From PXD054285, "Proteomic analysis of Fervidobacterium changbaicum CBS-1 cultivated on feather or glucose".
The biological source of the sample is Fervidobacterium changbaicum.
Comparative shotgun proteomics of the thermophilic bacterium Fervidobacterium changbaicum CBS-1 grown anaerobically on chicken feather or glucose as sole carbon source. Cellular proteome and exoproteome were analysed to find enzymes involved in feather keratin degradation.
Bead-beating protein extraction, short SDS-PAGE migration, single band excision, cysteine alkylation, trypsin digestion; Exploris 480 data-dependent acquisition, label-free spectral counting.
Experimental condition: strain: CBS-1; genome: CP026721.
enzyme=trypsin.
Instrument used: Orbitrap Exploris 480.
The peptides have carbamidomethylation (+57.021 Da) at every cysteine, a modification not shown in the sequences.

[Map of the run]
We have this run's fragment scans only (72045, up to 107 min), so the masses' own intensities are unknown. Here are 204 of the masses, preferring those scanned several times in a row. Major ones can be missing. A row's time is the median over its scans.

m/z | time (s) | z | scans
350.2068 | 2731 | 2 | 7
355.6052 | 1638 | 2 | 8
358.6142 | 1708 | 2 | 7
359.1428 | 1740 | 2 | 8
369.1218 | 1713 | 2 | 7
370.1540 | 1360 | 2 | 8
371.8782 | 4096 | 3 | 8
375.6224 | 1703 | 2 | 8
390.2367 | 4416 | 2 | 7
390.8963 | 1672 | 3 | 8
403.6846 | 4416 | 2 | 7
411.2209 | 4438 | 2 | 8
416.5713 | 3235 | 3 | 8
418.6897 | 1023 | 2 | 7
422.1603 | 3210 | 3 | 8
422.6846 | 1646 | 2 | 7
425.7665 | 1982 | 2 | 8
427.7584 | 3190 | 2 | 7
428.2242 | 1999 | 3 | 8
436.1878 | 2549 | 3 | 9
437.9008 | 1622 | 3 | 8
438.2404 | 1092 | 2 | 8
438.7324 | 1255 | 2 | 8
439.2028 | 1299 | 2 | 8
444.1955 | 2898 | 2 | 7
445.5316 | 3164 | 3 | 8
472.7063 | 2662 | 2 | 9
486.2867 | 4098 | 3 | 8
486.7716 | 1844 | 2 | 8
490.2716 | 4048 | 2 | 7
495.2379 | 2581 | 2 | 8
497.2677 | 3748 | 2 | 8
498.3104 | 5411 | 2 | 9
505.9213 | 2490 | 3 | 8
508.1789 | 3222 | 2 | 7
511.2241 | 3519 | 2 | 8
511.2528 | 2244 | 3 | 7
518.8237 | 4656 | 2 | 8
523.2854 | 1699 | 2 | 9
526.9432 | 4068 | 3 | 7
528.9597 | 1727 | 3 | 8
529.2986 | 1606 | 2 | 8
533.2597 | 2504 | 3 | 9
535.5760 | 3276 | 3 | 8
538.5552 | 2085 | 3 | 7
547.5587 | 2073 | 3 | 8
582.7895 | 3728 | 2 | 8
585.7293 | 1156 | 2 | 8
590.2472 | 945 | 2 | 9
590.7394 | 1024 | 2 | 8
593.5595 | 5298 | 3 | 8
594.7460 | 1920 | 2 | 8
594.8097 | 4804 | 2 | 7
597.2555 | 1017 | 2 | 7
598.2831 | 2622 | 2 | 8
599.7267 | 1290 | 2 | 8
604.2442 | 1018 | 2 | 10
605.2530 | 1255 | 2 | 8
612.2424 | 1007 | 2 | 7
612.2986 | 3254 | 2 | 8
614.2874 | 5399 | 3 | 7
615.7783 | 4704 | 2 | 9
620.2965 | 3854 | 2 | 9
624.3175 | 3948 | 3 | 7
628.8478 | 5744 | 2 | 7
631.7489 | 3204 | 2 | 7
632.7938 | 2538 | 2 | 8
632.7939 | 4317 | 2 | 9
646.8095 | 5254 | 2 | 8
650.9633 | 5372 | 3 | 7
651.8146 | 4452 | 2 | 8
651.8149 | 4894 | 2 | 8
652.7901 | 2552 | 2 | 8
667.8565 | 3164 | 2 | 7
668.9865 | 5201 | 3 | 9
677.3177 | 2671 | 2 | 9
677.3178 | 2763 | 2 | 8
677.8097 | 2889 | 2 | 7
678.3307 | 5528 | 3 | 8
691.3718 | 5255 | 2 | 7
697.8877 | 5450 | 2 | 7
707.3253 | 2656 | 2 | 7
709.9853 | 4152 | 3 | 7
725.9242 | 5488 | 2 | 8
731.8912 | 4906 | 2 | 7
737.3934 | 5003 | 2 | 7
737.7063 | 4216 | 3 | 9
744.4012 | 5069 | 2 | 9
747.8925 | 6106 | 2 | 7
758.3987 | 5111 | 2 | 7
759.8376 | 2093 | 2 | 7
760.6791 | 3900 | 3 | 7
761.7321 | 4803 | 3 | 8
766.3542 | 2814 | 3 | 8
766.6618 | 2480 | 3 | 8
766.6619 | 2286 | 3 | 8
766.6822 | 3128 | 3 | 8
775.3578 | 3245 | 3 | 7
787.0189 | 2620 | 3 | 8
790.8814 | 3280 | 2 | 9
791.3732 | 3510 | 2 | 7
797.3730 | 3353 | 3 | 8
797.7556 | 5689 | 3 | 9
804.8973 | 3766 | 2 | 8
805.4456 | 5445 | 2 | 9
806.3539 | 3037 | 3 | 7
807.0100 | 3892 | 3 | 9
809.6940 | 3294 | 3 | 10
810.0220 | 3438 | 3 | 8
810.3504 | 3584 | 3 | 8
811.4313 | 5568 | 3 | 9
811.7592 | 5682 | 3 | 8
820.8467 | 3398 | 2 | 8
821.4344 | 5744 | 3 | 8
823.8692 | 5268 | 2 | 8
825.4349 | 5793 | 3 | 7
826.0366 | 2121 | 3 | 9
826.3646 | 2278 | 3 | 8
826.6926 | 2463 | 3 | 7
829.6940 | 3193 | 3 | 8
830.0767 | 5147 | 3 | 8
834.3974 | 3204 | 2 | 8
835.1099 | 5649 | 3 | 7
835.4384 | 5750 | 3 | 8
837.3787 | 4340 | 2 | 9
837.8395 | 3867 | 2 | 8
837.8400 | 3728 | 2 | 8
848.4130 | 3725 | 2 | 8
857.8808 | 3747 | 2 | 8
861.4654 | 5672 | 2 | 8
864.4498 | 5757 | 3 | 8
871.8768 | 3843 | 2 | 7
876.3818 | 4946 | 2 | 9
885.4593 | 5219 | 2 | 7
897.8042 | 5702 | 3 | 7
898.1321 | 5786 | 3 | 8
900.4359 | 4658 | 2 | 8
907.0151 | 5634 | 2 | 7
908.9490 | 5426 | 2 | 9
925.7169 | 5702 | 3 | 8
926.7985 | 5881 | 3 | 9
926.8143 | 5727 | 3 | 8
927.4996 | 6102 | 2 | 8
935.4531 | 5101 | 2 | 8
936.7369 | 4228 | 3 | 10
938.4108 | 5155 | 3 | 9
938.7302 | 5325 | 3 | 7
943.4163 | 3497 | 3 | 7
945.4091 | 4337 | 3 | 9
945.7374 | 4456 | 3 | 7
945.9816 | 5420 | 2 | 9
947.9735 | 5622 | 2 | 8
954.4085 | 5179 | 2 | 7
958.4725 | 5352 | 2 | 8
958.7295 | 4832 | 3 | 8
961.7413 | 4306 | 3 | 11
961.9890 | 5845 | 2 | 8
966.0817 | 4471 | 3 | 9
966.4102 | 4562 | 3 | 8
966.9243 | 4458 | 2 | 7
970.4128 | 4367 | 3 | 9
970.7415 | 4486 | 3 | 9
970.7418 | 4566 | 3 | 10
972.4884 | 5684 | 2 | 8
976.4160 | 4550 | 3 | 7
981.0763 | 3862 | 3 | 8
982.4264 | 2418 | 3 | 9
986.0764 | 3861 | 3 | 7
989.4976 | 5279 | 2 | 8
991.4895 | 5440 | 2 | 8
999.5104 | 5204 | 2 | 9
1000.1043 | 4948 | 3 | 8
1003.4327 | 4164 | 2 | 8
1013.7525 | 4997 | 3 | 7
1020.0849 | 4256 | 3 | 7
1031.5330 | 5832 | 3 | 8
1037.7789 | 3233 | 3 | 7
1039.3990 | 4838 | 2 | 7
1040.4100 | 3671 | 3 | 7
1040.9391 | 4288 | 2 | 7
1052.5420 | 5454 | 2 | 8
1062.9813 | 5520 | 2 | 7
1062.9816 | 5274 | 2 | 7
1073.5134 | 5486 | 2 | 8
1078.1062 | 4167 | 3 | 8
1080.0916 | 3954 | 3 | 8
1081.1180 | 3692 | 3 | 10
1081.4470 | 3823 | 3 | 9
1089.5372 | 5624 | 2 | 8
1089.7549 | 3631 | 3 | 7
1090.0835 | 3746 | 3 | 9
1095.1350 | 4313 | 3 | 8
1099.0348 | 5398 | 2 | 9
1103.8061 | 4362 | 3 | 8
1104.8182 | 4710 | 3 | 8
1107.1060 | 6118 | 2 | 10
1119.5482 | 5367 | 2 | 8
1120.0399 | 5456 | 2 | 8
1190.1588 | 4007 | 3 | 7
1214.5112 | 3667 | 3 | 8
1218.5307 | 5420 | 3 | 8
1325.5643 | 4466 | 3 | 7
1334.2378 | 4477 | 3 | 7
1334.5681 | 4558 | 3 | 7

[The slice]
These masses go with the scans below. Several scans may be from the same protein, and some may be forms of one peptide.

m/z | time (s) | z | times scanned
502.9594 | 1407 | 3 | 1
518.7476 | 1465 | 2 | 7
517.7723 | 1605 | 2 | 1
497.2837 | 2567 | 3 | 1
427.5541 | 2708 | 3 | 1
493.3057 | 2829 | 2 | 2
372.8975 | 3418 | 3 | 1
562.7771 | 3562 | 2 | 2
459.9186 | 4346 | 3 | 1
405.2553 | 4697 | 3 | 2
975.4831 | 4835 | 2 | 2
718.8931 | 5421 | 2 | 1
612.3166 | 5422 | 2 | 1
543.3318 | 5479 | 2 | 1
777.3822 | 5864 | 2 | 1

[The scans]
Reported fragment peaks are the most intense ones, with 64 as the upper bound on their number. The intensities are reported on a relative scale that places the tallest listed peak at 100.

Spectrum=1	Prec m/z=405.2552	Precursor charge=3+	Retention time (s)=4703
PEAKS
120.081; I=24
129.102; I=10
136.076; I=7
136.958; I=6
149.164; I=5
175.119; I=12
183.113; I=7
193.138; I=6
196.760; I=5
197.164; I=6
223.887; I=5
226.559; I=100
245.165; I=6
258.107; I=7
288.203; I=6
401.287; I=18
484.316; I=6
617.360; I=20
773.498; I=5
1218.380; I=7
Candidate: KIELLSEILR (high)
From: TolA-binding protein (CBS1_03930, A0ABX5QRJ4)
Labelled peaks:
- y(1) +R, 175.119
- y(2) +L, 288.203
- y(3) +I, 401.287
- y(5) +SE, 617.360
- b(4), 484.316

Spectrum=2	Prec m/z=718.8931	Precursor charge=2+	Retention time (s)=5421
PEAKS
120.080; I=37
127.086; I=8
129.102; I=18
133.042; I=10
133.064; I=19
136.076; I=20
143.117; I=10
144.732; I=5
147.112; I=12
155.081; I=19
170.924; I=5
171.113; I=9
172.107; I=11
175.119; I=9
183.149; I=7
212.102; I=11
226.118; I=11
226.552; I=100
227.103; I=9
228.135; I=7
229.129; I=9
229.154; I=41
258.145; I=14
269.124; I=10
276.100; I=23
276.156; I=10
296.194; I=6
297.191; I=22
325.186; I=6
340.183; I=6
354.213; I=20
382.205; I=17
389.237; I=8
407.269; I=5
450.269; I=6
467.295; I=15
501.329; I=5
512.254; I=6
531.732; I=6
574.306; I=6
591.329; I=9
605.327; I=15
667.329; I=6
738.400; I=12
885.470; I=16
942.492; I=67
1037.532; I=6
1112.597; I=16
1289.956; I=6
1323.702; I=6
Candidate: LGGPGIGFFTTLEK (high)
Labelled peaks:
- y(1) +K, 147.112
- y(2) +E, 276.156
- y(3) +L, 389.237
- y(5) +TT, 591.329
- y(6) +F, 738.400
- y(7) +F, 885.470
- y(8) +G, 942.492
- y(10) +GI, 1112.597
- y(11)++ +P, 605.327
- y(13) +GG, 1323.702
- b(2) +LG, 171.113
- b(3) +G, 228.135
- b(4) +P, 325.186
- b(5) +G, 382.205
- y(1)-H2O, 129.102
- y(2)-H2O, 258.145
- y(5)-NH3, 574.306
- a(2), 143.117
- a(4), 297.191
- a(5), 354.213
- int(GGP), 212.102
- int(GGPG), 269.124
- immonium F, 120.080

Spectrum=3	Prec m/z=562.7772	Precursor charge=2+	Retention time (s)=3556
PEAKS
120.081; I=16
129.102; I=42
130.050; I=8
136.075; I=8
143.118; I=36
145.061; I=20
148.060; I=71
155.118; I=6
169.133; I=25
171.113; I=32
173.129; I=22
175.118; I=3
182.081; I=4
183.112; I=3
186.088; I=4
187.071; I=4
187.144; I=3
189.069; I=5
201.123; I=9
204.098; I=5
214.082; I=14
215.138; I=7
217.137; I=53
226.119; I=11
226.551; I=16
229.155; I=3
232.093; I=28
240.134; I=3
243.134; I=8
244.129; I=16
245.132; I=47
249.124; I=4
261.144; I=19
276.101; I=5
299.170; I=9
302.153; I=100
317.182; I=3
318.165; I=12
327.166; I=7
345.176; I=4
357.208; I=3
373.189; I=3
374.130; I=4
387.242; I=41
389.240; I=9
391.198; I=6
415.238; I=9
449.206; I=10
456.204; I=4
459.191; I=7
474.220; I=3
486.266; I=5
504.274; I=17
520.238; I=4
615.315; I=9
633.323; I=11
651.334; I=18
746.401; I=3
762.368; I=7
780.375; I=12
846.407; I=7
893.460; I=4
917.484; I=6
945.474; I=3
Candidate: SGSLEFDKLE (high)
From: TolA-binding protein (CBS1_03930, A0ABX5QRJ4)
Labelled peaks:
- y(1) +E, 148.060
- y(2) +L, 261.144
- y(3) +K, 389.240
- y(5) +FD, 651.334
- y(6) +E, 780.375
- y(7) +L, 893.460
- b(2) +SG, 145.061
- b(3) +S, 232.093
- b(4) +L, 345.176
- b(5) +E, 474.220
- y(1)-H2O, 130.050
- y(2)-H2O, 243.134
- y(5)-H2O, 633.323
- y(6)-H2O, 762.368
- b(3)-H2O, 214.082
- b(4)-H2O, 327.166
- b(5)-H2O, 456.204
- a(3), 204.098
- a(4), 317.182
- int(FDK), 391.198
- int(EFDK), 520.238
- immonium F, 120.081

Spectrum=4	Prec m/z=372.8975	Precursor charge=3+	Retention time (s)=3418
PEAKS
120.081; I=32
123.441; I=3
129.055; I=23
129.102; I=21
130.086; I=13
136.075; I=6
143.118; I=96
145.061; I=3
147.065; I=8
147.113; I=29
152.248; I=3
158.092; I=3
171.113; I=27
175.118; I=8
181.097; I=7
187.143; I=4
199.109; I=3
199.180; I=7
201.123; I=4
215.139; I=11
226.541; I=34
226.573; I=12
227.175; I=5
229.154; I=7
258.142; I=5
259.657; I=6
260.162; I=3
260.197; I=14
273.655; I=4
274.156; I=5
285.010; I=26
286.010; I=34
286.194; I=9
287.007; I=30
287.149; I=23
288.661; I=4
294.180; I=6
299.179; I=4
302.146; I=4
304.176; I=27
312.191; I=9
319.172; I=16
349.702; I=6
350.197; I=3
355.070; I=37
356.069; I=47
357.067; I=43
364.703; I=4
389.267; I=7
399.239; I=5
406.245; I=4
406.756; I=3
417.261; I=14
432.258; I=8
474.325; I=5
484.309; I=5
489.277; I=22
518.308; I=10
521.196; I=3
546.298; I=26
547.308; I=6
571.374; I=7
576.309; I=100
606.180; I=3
Candidate: FRLEPTLIK (high)
From: Uncharacterized protein (CBS1_01455, A0AAE5XAN9)
Labelled peaks:
- y(1) +K, 147.113
- y(2) +I, 260.197
- y(3)++ +L, 187.143
- y(4) +T, 474.325
- y(5) +P, 571.374
- y(5)++, 286.194
- b(2) +FR, 304.176
- b(3) +L, 417.261
- b(4) +E, 546.298
- b(4)++, 273.655
- y(1)-H2O, 129.102
- y(1)-NH3, 130.086
- y(4)-NH3++, 229.154
- b(2)-NH3, 287.149
- a(3), 389.267
- a(4), 518.308
- int(PTL-H2O), 294.180
- int(PTL), 312.191
- immonium F, 120.081

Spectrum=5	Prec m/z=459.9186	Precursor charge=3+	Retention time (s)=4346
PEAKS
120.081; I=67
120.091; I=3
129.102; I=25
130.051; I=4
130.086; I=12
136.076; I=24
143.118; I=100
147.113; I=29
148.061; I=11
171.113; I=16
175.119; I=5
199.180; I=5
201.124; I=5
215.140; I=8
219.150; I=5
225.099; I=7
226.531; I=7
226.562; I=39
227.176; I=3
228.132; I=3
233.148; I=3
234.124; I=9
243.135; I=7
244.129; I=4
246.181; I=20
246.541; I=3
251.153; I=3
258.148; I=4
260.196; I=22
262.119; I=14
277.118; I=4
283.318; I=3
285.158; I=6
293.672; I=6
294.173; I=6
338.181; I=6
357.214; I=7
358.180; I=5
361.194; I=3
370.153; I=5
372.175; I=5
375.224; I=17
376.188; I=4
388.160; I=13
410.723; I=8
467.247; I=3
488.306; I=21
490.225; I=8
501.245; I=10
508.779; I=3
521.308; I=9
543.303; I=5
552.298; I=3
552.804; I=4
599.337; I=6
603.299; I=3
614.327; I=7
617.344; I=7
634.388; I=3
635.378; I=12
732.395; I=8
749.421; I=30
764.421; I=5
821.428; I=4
Candidate: YSHLLFELEVK (high)
From: TolA-binding protein (CBS1_03930, A0ABX5QRJ4)
Labelled peaks:
- y(1) +K, 147.113
- y(2) +V, 246.181
- y(3) +E, 375.224
- y(4) +L, 488.306
- y(5) +E, 617.344
- y(6) +F, 764.421
- b(3) +YSH, 388.160
- b(4) +L, 501.245
- b(5) +L, 614.327
- y(1)-H2O, 129.102
- y(1)-NH3, 130.086
- y(3)-H2O, 357.214
- y(5)-H2O, 599.337
- b(3)-H2O, 370.153
- int(SHL), 338.181
- int(ELE), 372.175
- immonium F, 120.081
- immonium Y, 136.076

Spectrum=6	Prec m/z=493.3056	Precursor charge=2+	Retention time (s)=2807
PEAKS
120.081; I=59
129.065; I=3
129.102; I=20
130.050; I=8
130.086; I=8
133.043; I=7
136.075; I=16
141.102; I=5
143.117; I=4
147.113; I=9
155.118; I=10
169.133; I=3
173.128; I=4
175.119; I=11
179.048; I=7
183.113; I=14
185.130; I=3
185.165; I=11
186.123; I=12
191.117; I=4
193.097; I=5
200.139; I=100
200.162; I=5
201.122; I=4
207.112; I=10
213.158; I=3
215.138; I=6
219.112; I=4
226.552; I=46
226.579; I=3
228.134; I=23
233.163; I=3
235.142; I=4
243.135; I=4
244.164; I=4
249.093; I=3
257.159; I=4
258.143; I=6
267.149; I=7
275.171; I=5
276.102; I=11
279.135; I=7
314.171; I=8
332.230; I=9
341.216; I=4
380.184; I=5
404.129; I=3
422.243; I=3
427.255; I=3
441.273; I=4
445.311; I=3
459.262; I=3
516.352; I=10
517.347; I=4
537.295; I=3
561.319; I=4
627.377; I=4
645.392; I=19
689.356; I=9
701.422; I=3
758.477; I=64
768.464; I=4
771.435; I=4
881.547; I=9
Candidate: NILEALGKK (high)
From: TolA-binding protein (CBS1_03930, A0ABX5QRJ4)
Labelled peaks:
- y(1) +K, 147.113
- y(3) +GK, 332.230
- y(4) +L, 445.311
- y(5) +A, 516.352
- y(6) +E, 645.392
- y(7) +L, 758.477
- b(2) +NI, 228.134
- b(3) +L, 341.216
- y(1)-H2O, 129.102
- y(1)-NH3, 130.086
- y(6)-H2O, 627.377
- a(2), 200.139
- int(LEA), 314.171
- int(ILEA), 427.255

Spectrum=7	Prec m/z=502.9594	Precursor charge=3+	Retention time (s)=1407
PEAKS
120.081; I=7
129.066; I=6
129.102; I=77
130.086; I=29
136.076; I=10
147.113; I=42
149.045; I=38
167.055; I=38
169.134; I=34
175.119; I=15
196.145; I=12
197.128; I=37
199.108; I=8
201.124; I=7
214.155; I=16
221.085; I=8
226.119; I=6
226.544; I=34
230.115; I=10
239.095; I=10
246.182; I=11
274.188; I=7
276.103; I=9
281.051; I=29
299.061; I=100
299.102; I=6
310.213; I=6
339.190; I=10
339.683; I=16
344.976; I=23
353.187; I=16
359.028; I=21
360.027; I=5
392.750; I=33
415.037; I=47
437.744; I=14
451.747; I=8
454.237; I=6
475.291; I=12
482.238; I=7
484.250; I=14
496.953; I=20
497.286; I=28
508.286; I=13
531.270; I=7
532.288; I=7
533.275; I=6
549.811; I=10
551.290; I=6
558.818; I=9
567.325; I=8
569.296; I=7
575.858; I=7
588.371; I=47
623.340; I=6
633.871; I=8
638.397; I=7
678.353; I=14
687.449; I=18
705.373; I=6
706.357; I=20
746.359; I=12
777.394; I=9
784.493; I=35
Candidate: QLDKTHPVLTQVK (high)
From: TolA-binding protein (CBS1_03930, A0ABX5QRJ4)
Labelled peaks:
- y(1) +K, 147.113
- y(2) +V, 246.182
- y(4) +TQ, 475.291
- y(5) +L, 588.371
- y(6) +V, 687.449
- y(7) +P, 784.493
- y(7)++, 392.750
- y(10)++ +KTH, 575.858
- b(10)++, 567.325
- y(1)-H2O, 129.102
- y(1)-NH3, 130.086
- b(5)-NH3, 569.296
- b(6)-H2O, 705.373
- b(6)-NH3, 706.357
- b(6)-H2O++, 353.187
- b(8)-NH3++, 451.747
- b(9)-NH3++, 508.286
- a(2), 214.155
- precursor-H2O+++, 496.953
- precursor-NH3+++, 497.286
- int(PVL), 310.213
- int(DKTH), 482.238

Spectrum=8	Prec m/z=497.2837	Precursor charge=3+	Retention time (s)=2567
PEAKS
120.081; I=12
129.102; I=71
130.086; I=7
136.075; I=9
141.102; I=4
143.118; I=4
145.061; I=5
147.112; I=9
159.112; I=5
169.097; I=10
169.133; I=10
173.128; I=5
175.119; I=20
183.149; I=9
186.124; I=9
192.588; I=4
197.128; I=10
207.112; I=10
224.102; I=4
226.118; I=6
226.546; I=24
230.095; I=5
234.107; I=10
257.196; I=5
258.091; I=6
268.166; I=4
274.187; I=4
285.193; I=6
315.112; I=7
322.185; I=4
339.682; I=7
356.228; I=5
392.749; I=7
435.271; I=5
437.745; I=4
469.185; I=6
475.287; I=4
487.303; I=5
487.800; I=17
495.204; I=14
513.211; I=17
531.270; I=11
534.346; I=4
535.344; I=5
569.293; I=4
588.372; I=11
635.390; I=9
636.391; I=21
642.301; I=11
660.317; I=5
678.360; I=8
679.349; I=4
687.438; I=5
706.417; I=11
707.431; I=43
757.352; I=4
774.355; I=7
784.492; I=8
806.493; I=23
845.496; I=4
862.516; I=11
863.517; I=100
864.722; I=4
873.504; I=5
Relative to scan 7, this peptide measures about 17.03 Da lighter. Shared peaks include that scan's y(1), y(4), y(5), y(6), y(7) and y(7)++.
Candidate: (pyro)-QLDKTHPVLTQVK (fairly high)
From: TolA-binding protein (CBS1_03930, A0ABX5QRJ4)
Labelled peaks:
- y(1) +K, 147.112
- y(4) +TQV, 475.287
- y(5) +L, 588.372
- y(6) +V, 687.438
- y(7) +P, 784.492
- y(7)++, 392.749
- b(5), 569.293
- y(1)-H2O, 129.102
- y(1)-NH3, 130.086
- y(3)-H2O, 356.228
- b(2)-H2O, 207.112
- a(2), 197.128

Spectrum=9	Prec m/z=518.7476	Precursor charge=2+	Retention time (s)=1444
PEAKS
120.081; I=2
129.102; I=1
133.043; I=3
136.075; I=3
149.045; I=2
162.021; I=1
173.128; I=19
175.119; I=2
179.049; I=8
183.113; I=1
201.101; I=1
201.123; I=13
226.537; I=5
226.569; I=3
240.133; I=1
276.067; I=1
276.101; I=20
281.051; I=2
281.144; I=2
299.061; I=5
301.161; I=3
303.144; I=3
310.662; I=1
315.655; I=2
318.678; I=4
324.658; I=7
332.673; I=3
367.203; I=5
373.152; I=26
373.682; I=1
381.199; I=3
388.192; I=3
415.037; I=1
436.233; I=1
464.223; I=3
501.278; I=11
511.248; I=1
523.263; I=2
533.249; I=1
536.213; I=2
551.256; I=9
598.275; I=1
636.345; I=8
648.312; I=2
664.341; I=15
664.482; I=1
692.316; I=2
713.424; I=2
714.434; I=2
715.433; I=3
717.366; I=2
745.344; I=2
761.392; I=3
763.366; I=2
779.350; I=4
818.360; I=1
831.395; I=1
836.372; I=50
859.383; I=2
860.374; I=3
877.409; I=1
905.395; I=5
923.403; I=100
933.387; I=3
Candidate: unidentified

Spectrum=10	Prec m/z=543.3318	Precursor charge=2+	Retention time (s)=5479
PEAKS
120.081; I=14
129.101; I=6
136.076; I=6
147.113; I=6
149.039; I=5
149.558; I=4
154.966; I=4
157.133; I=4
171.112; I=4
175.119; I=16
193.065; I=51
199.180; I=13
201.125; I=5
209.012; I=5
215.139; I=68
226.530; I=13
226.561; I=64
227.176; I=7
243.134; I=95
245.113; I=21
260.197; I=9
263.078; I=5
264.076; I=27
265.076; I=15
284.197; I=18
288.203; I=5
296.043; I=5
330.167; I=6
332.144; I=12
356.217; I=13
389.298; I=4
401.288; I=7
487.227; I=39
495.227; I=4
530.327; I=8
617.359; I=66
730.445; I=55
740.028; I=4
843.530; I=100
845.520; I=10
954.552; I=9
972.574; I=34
Relative to scan 1, the neutral mass is about 128.09 Da lighter. Recurring here: scan 1's y(1), y(2), y(3) and y(5). Moved by the same mass: scan 1's b(4) to 356.217 (b(3) here).
Candidate: IELLSEILR (high)
From: TolA-binding protein (CBS1_03930, A0ABX5QRJ4)
Labelled peaks:
- y(1) +R, 175.119
- y(2) +L, 288.203
- y(3) +I, 401.288
- y(4) +E, 530.327
- y(5) +S, 617.359
- y(6) +L, 730.445
- y(7) +L, 843.530
- y(8) +E, 972.574
- b(2) +IE, 243.134
- b(3) +L, 356.217
- a(2), 215.139
- int(LL-CO), 199.180
- int(LS), 201.125
- int(LL), 227.176
- int(LSE), 330.167

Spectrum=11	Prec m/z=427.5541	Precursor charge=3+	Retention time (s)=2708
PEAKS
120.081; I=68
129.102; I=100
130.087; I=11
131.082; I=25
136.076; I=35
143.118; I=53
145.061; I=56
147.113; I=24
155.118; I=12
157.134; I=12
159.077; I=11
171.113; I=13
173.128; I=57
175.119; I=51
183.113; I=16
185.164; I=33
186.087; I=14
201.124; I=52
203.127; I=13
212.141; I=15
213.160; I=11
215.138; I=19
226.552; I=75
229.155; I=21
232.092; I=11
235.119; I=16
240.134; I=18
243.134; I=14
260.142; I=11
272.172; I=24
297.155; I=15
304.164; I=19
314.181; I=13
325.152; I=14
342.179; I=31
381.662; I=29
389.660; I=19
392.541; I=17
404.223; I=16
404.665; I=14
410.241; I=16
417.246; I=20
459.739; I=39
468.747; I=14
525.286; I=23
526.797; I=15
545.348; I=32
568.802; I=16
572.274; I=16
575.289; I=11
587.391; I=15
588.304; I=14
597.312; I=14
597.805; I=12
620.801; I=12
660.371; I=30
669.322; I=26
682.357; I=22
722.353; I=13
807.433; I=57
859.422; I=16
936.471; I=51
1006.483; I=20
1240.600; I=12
Against scan 3, this peptide measures about 156.10 Da heavier. The peaks in common include scan 3's b(2) and b(3). Shifted by that mass: scan 3's y(1) to 304.164 (y(2) here), y(2) to 417.246 (y(3) here), y(3) to 545.348 (y(4) here), y(5) to 807.433 (y(6) here), y(6) to 936.471 (y(7) here).
Candidate: SGSLEFDKLER (high)
From: TolA-binding protein (CBS1_03930, A0ABX5QRJ4)
Labelled peaks:
- y(1) +R, 175.119
- y(2) +E, 304.164
- y(3) +L, 417.246
- y(4) +K, 545.348
- y(5) +D, 660.371
- y(6) +F, 807.433
- y(6)++, 404.223
- y(7) +E, 936.471
- y(7)++, 468.747
- y(8)++ +L, 525.286
- y(9)++ +S, 568.802
- y(10)++ +G, 597.312
- b(2) +SG, 145.061
- b(3) +S, 232.092
- y(7)-H2O++, 459.739
- y(10)-H2O++, 588.304
- immonium F, 120.081

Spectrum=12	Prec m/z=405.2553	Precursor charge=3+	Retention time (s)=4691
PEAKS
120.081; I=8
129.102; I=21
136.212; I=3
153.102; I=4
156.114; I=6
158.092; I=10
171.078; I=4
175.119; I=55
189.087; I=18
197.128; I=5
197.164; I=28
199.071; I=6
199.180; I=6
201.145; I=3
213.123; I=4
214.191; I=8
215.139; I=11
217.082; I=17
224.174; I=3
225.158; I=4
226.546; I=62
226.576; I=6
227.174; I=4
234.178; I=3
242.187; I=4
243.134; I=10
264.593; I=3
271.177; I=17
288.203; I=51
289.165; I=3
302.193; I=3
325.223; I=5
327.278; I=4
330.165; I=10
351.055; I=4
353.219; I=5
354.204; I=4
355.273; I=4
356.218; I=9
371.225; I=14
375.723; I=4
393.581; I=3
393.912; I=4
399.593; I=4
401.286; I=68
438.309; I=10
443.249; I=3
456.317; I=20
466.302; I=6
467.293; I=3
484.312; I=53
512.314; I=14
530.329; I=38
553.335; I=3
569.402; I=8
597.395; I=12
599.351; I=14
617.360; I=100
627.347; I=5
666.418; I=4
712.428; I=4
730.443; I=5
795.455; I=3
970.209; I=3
The same precursor as scan 1 and at about the same time. Recurring here: that scan's b(4), y(1), y(2), y(3) and y(5).
Candidate: KIELLSEILR (high)
From: TolA-binding protein (CBS1_03930, A0ABX5QRJ4)
Labelled peaks:
- y(1) +R, 175.119
- y(2) +L, 288.203
- y(3) +I, 401.286
- y(3)++, 201.145
- y(4) +E, 530.329
- y(5) +S, 617.360
- y(6) +L, 730.443
- b(2) +KI, 242.187
- b(3) +E, 371.225
- b(4) +L, 484.312
- b(5) +L, 597.395
- y(1)-NH3, 158.092
- y(2)-NH3, 271.177
- y(4)-H2O, 512.314
- y(5)-H2O, 599.351
- y(6)-H2O, 712.428
- b(2)-H2O, 224.174
- b(2)-NH3, 225.158
- b(3)-H2O, 353.219
- b(3)-NH3, 354.204
- b(4)-H2O, 466.302
- b(6)-H2O, 666.418
- b(7)-H2O, 795.455
- a(2), 214.191
- a(4), 456.317
- a(5), 569.402
- int(SE-CO), 189.087
- int(SE-H2O), 199.071
- int(LL-CO), 199.180
- int(IE-CO), 215.139
- int(SE), 217.082
- int(LL), 227.174
- int(IE), 243.134
- int(LSE), 330.165
- int(IEL), 356.218
- int(ELLS), 443.249

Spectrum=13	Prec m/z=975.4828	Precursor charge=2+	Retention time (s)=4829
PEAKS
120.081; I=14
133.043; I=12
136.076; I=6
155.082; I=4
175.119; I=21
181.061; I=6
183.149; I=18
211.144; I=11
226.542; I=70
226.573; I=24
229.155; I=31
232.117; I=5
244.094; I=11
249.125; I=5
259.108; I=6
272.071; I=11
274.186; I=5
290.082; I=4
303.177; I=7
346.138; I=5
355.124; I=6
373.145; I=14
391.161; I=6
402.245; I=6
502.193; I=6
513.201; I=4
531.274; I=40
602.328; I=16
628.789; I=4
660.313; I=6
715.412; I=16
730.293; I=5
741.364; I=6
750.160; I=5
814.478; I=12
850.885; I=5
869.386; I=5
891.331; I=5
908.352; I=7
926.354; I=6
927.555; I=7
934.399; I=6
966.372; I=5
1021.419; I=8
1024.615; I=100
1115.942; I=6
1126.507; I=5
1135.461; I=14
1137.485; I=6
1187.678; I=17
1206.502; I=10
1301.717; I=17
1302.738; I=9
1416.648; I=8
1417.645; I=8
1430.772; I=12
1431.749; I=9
Candidate: EFNEENYPIVIAEVQR (high)
From: TolA-binding protein (CBS1_03930, A0ABX5QRJ4)
Labelled peaks:
- y(1) +R, 175.119
- y(2) +Q, 303.177
- y(3) +V, 402.245
- y(5) +AE, 602.328
- y(6) +I, 715.412
- y(7) +V, 814.478
- y(8) +I, 927.555
- y(9) +P, 1024.615
- y(10) +Y, 1187.678
- y(11) +N, 1301.717
- y(12) +E, 1430.772
- b(3) +EFN, 391.161
- b(7), 926.354
- b(2)-H2O, 259.108
- b(4)-H2O, 502.193
- b(7)-H2O, 908.352
- a(2), 249.125
- int(PI-CO), 183.149
- int(PI), 211.144
- int(NE), 244.094
- immonium F, 120.081
- immonium Y, 136.076

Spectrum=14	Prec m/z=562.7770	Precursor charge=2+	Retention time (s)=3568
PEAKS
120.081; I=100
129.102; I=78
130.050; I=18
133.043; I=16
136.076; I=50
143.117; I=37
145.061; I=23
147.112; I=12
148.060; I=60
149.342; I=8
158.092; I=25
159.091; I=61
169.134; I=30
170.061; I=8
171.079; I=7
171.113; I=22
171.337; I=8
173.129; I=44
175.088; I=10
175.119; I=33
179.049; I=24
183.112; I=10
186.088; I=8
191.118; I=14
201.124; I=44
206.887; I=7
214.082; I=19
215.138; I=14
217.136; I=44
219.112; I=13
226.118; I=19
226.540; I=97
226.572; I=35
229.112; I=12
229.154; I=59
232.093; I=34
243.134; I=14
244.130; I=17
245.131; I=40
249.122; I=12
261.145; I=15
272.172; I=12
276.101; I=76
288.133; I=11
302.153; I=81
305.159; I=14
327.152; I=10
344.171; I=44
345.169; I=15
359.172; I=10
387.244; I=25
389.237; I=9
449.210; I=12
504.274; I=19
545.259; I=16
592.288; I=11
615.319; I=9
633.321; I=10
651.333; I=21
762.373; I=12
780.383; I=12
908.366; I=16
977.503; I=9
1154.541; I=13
Same precursor as scan 3 and at about the same time. Shared peaks include scan 3's b(2), b(3), y(1), y(2), y(3), y(5) and y(6).
Candidate: SGSLEFDKLE (high)
From: TolA-binding protein (CBS1_03930, A0ABX5QRJ4)
Labelled peaks:
- y(1) +E, 148.060
- y(2) +L, 261.145
- y(3) +K, 389.237
- y(4) +D, 504.274
- y(5) +F, 651.333
- y(6) +E, 780.383
- b(2) +SG, 145.061
- b(3) +S, 232.093
- b(9), 977.503
- y(1)-H2O, 130.050
- y(2)-H2O, 243.134
- y(5)-H2O, 633.321
- y(6)-H2O, 762.373
- b(3)-H2O, 214.082
- immonium F, 120.081

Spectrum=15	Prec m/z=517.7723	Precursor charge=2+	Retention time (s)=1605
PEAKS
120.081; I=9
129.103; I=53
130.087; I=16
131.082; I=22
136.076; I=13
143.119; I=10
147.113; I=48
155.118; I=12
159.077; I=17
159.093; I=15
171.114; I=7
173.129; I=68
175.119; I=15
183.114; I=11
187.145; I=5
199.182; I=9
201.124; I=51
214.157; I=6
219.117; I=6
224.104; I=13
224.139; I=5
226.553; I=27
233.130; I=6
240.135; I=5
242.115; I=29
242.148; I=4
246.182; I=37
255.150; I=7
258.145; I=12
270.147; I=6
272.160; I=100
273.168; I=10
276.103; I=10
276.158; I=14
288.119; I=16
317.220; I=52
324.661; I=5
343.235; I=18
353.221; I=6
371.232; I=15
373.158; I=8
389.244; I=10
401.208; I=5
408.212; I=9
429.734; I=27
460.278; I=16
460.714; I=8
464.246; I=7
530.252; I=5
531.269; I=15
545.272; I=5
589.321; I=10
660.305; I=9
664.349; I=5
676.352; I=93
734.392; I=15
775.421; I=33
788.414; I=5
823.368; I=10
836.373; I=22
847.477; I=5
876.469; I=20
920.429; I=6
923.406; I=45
Candidate: ASTVSEALEK (high)
From: TolA-binding protein (CBS1_03930, A0ABX5QRJ4)
Labelled peaks:
- y(1) +K, 147.113
- y(2) +E, 276.158
- y(3) +L, 389.244
- y(4) +A, 460.278
- y(5) +E, 589.321
- y(6) +S, 676.352
- y(7) +V, 775.421
- y(8) +T, 876.469
- b(2) +AS, 159.077
- y(1)-H2O, 129.103
- y(1)-NH3, 130.087
- y(2)-H2O, 258.145
- y(3)-H2O, 371.232
- y(8)-H2O++, 429.734
- b(3)-H2O, 242.115
- a(2), 131.082
- int(SEA), 288.119

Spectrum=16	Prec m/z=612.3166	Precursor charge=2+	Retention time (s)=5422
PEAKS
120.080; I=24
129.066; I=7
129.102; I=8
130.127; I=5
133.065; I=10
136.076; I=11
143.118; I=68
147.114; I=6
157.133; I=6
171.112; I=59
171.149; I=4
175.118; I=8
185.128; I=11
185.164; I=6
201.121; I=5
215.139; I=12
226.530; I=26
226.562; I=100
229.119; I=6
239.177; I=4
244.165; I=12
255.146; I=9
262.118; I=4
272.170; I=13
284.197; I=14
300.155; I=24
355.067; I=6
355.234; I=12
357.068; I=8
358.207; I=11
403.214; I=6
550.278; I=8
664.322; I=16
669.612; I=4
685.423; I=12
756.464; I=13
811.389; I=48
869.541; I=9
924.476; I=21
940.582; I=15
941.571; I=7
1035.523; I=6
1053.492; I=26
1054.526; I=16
Candidate: AVEIFNFMPR (high)
From: TolA-binding protein (CBS1_03930, A0ABX5QRJ4)
Labelled peaks:
- y(1) +R, 175.118
- y(2) +P, 272.170
- y(3) +M, 403.214
- y(4) +F, 550.278
- y(5) +N, 664.322
- y(6) +F, 811.389
- y(7) +I, 924.476
- b(2) +AV, 171.112
- b(3) +E, 300.155
- y(2)-NH3, 255.146
- a(2), 143.118
- int(VE-CO), 201.121
- int(VE), 229.119
- int(FN), 262.118
- immonium F, 120.080
Looks chimeric with: AVIALATLLNPK (2+), giving y(1) 147.114, y(2) 244.165, b(3) 284.197, b(4) 355.234, y(3) 358.207, y(6) 685.423, y(7) 756.464, y(8) 869.541, y(9) 940.582

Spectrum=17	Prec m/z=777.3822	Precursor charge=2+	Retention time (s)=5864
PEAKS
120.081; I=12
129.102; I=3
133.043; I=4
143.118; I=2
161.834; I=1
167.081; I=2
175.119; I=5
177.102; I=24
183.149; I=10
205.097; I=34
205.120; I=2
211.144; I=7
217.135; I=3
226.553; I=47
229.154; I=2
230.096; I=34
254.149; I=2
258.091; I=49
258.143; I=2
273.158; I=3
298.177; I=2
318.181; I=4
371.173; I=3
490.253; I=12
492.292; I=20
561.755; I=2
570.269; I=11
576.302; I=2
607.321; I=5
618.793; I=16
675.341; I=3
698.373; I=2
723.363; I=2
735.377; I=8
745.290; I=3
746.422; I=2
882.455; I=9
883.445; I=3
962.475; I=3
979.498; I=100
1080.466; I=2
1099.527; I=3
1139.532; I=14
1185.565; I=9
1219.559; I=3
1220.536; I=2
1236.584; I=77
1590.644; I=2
Candidate: GFLPCPFQDGIFR (high)
From: Uncharacterized protein (CBS1_01455, A0AAE5XAN9)
Labelled peaks:
- y(1) +R, 175.119
- y(4) +GIF, 492.292
- y(5) +D, 607.321
- y(6) +Q, 735.377
- y(7) +F, 882.455
- y(8) +P, 979.498
- y(8)++, 490.253
- y(9) +C, 1139.532
- y(9)++, 570.269
- y(10) +P, 1236.584
- y(10)++, 618.793
- y(11)++ +L, 675.341
- b(2) +GF, 205.097
- b(3) +L, 318.181
- y(8)-NH3, 962.475
- y(9)-NH3++, 561.755
- y(10)-NH3, 1219.559
- a(2), 177.102
- int(LP-CO), 183.149
- int(LP), 211.144
- int(PC-CO), 230.096
- int(PC), 258.091
- int(LPC), 371.173
- immonium F, 120.081
- immonium C(cam), 133.043

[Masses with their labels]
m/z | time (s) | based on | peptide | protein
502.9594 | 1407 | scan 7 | QLDKTHPVLTQVK | TolA-binding protein (A0ABX5QRJ4)
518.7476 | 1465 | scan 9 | no label | -
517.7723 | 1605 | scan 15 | ASTVSEALEK | TolA-binding protein (A0ABX5QRJ4)
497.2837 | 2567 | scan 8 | (pyro)-QLDKTHPVLTQVK | TolA-binding protein (A0ABX5QRJ4)
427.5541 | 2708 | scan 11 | SGSLEFDKLER | TolA-binding protein (A0ABX5QRJ4)
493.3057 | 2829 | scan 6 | NILEALGKK | TolA-binding protein (A0ABX5QRJ4)
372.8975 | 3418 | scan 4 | FRLEPTLIK | Uncharacterized protein (A0AAE5XAN9)
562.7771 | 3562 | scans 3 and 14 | SGSLEFDKLE | TolA-binding protein (A0ABX5QRJ4)
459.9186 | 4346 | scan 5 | YSHLLFELEVK | TolA-binding protein (A0ABX5QRJ4)
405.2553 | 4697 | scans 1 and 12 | KIELLSEILR | TolA-binding protein (A0ABX5QRJ4)
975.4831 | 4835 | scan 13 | EFNEENYPIVIAEVQR | TolA-binding protein (A0ABX5QRJ4)
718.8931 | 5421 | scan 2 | LGGPGIGFFTTLEK | -
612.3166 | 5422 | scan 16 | AVEIFNFMPR | TolA-binding protein (A0ABX5QRJ4)
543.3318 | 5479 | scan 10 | IELLSEILR | TolA-binding protein (A0ABX5QRJ4)
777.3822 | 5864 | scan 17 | GFLPCPFQDGIFR | Uncharacterized protein (A0AAE5XAN9)

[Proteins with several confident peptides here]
- Scans 1, 3, 5, 6, 7, 8, 10, 11, 12, 13, 14, 15 and 16: 10 peptides of TolA-binding protein (CBS1_03930, A0ABX5QRJ4). These scans cover residues 35-54, 61-70, 87-96, 100-115, 142-164 and 199-209 of its 716 residues.
- Scans 4 and 17: 2 peptides of Uncharacterized protein (CBS1_01455, A0AAE5XAN9). These scans cover residues 86-98 and 136-144 of its 149 residues.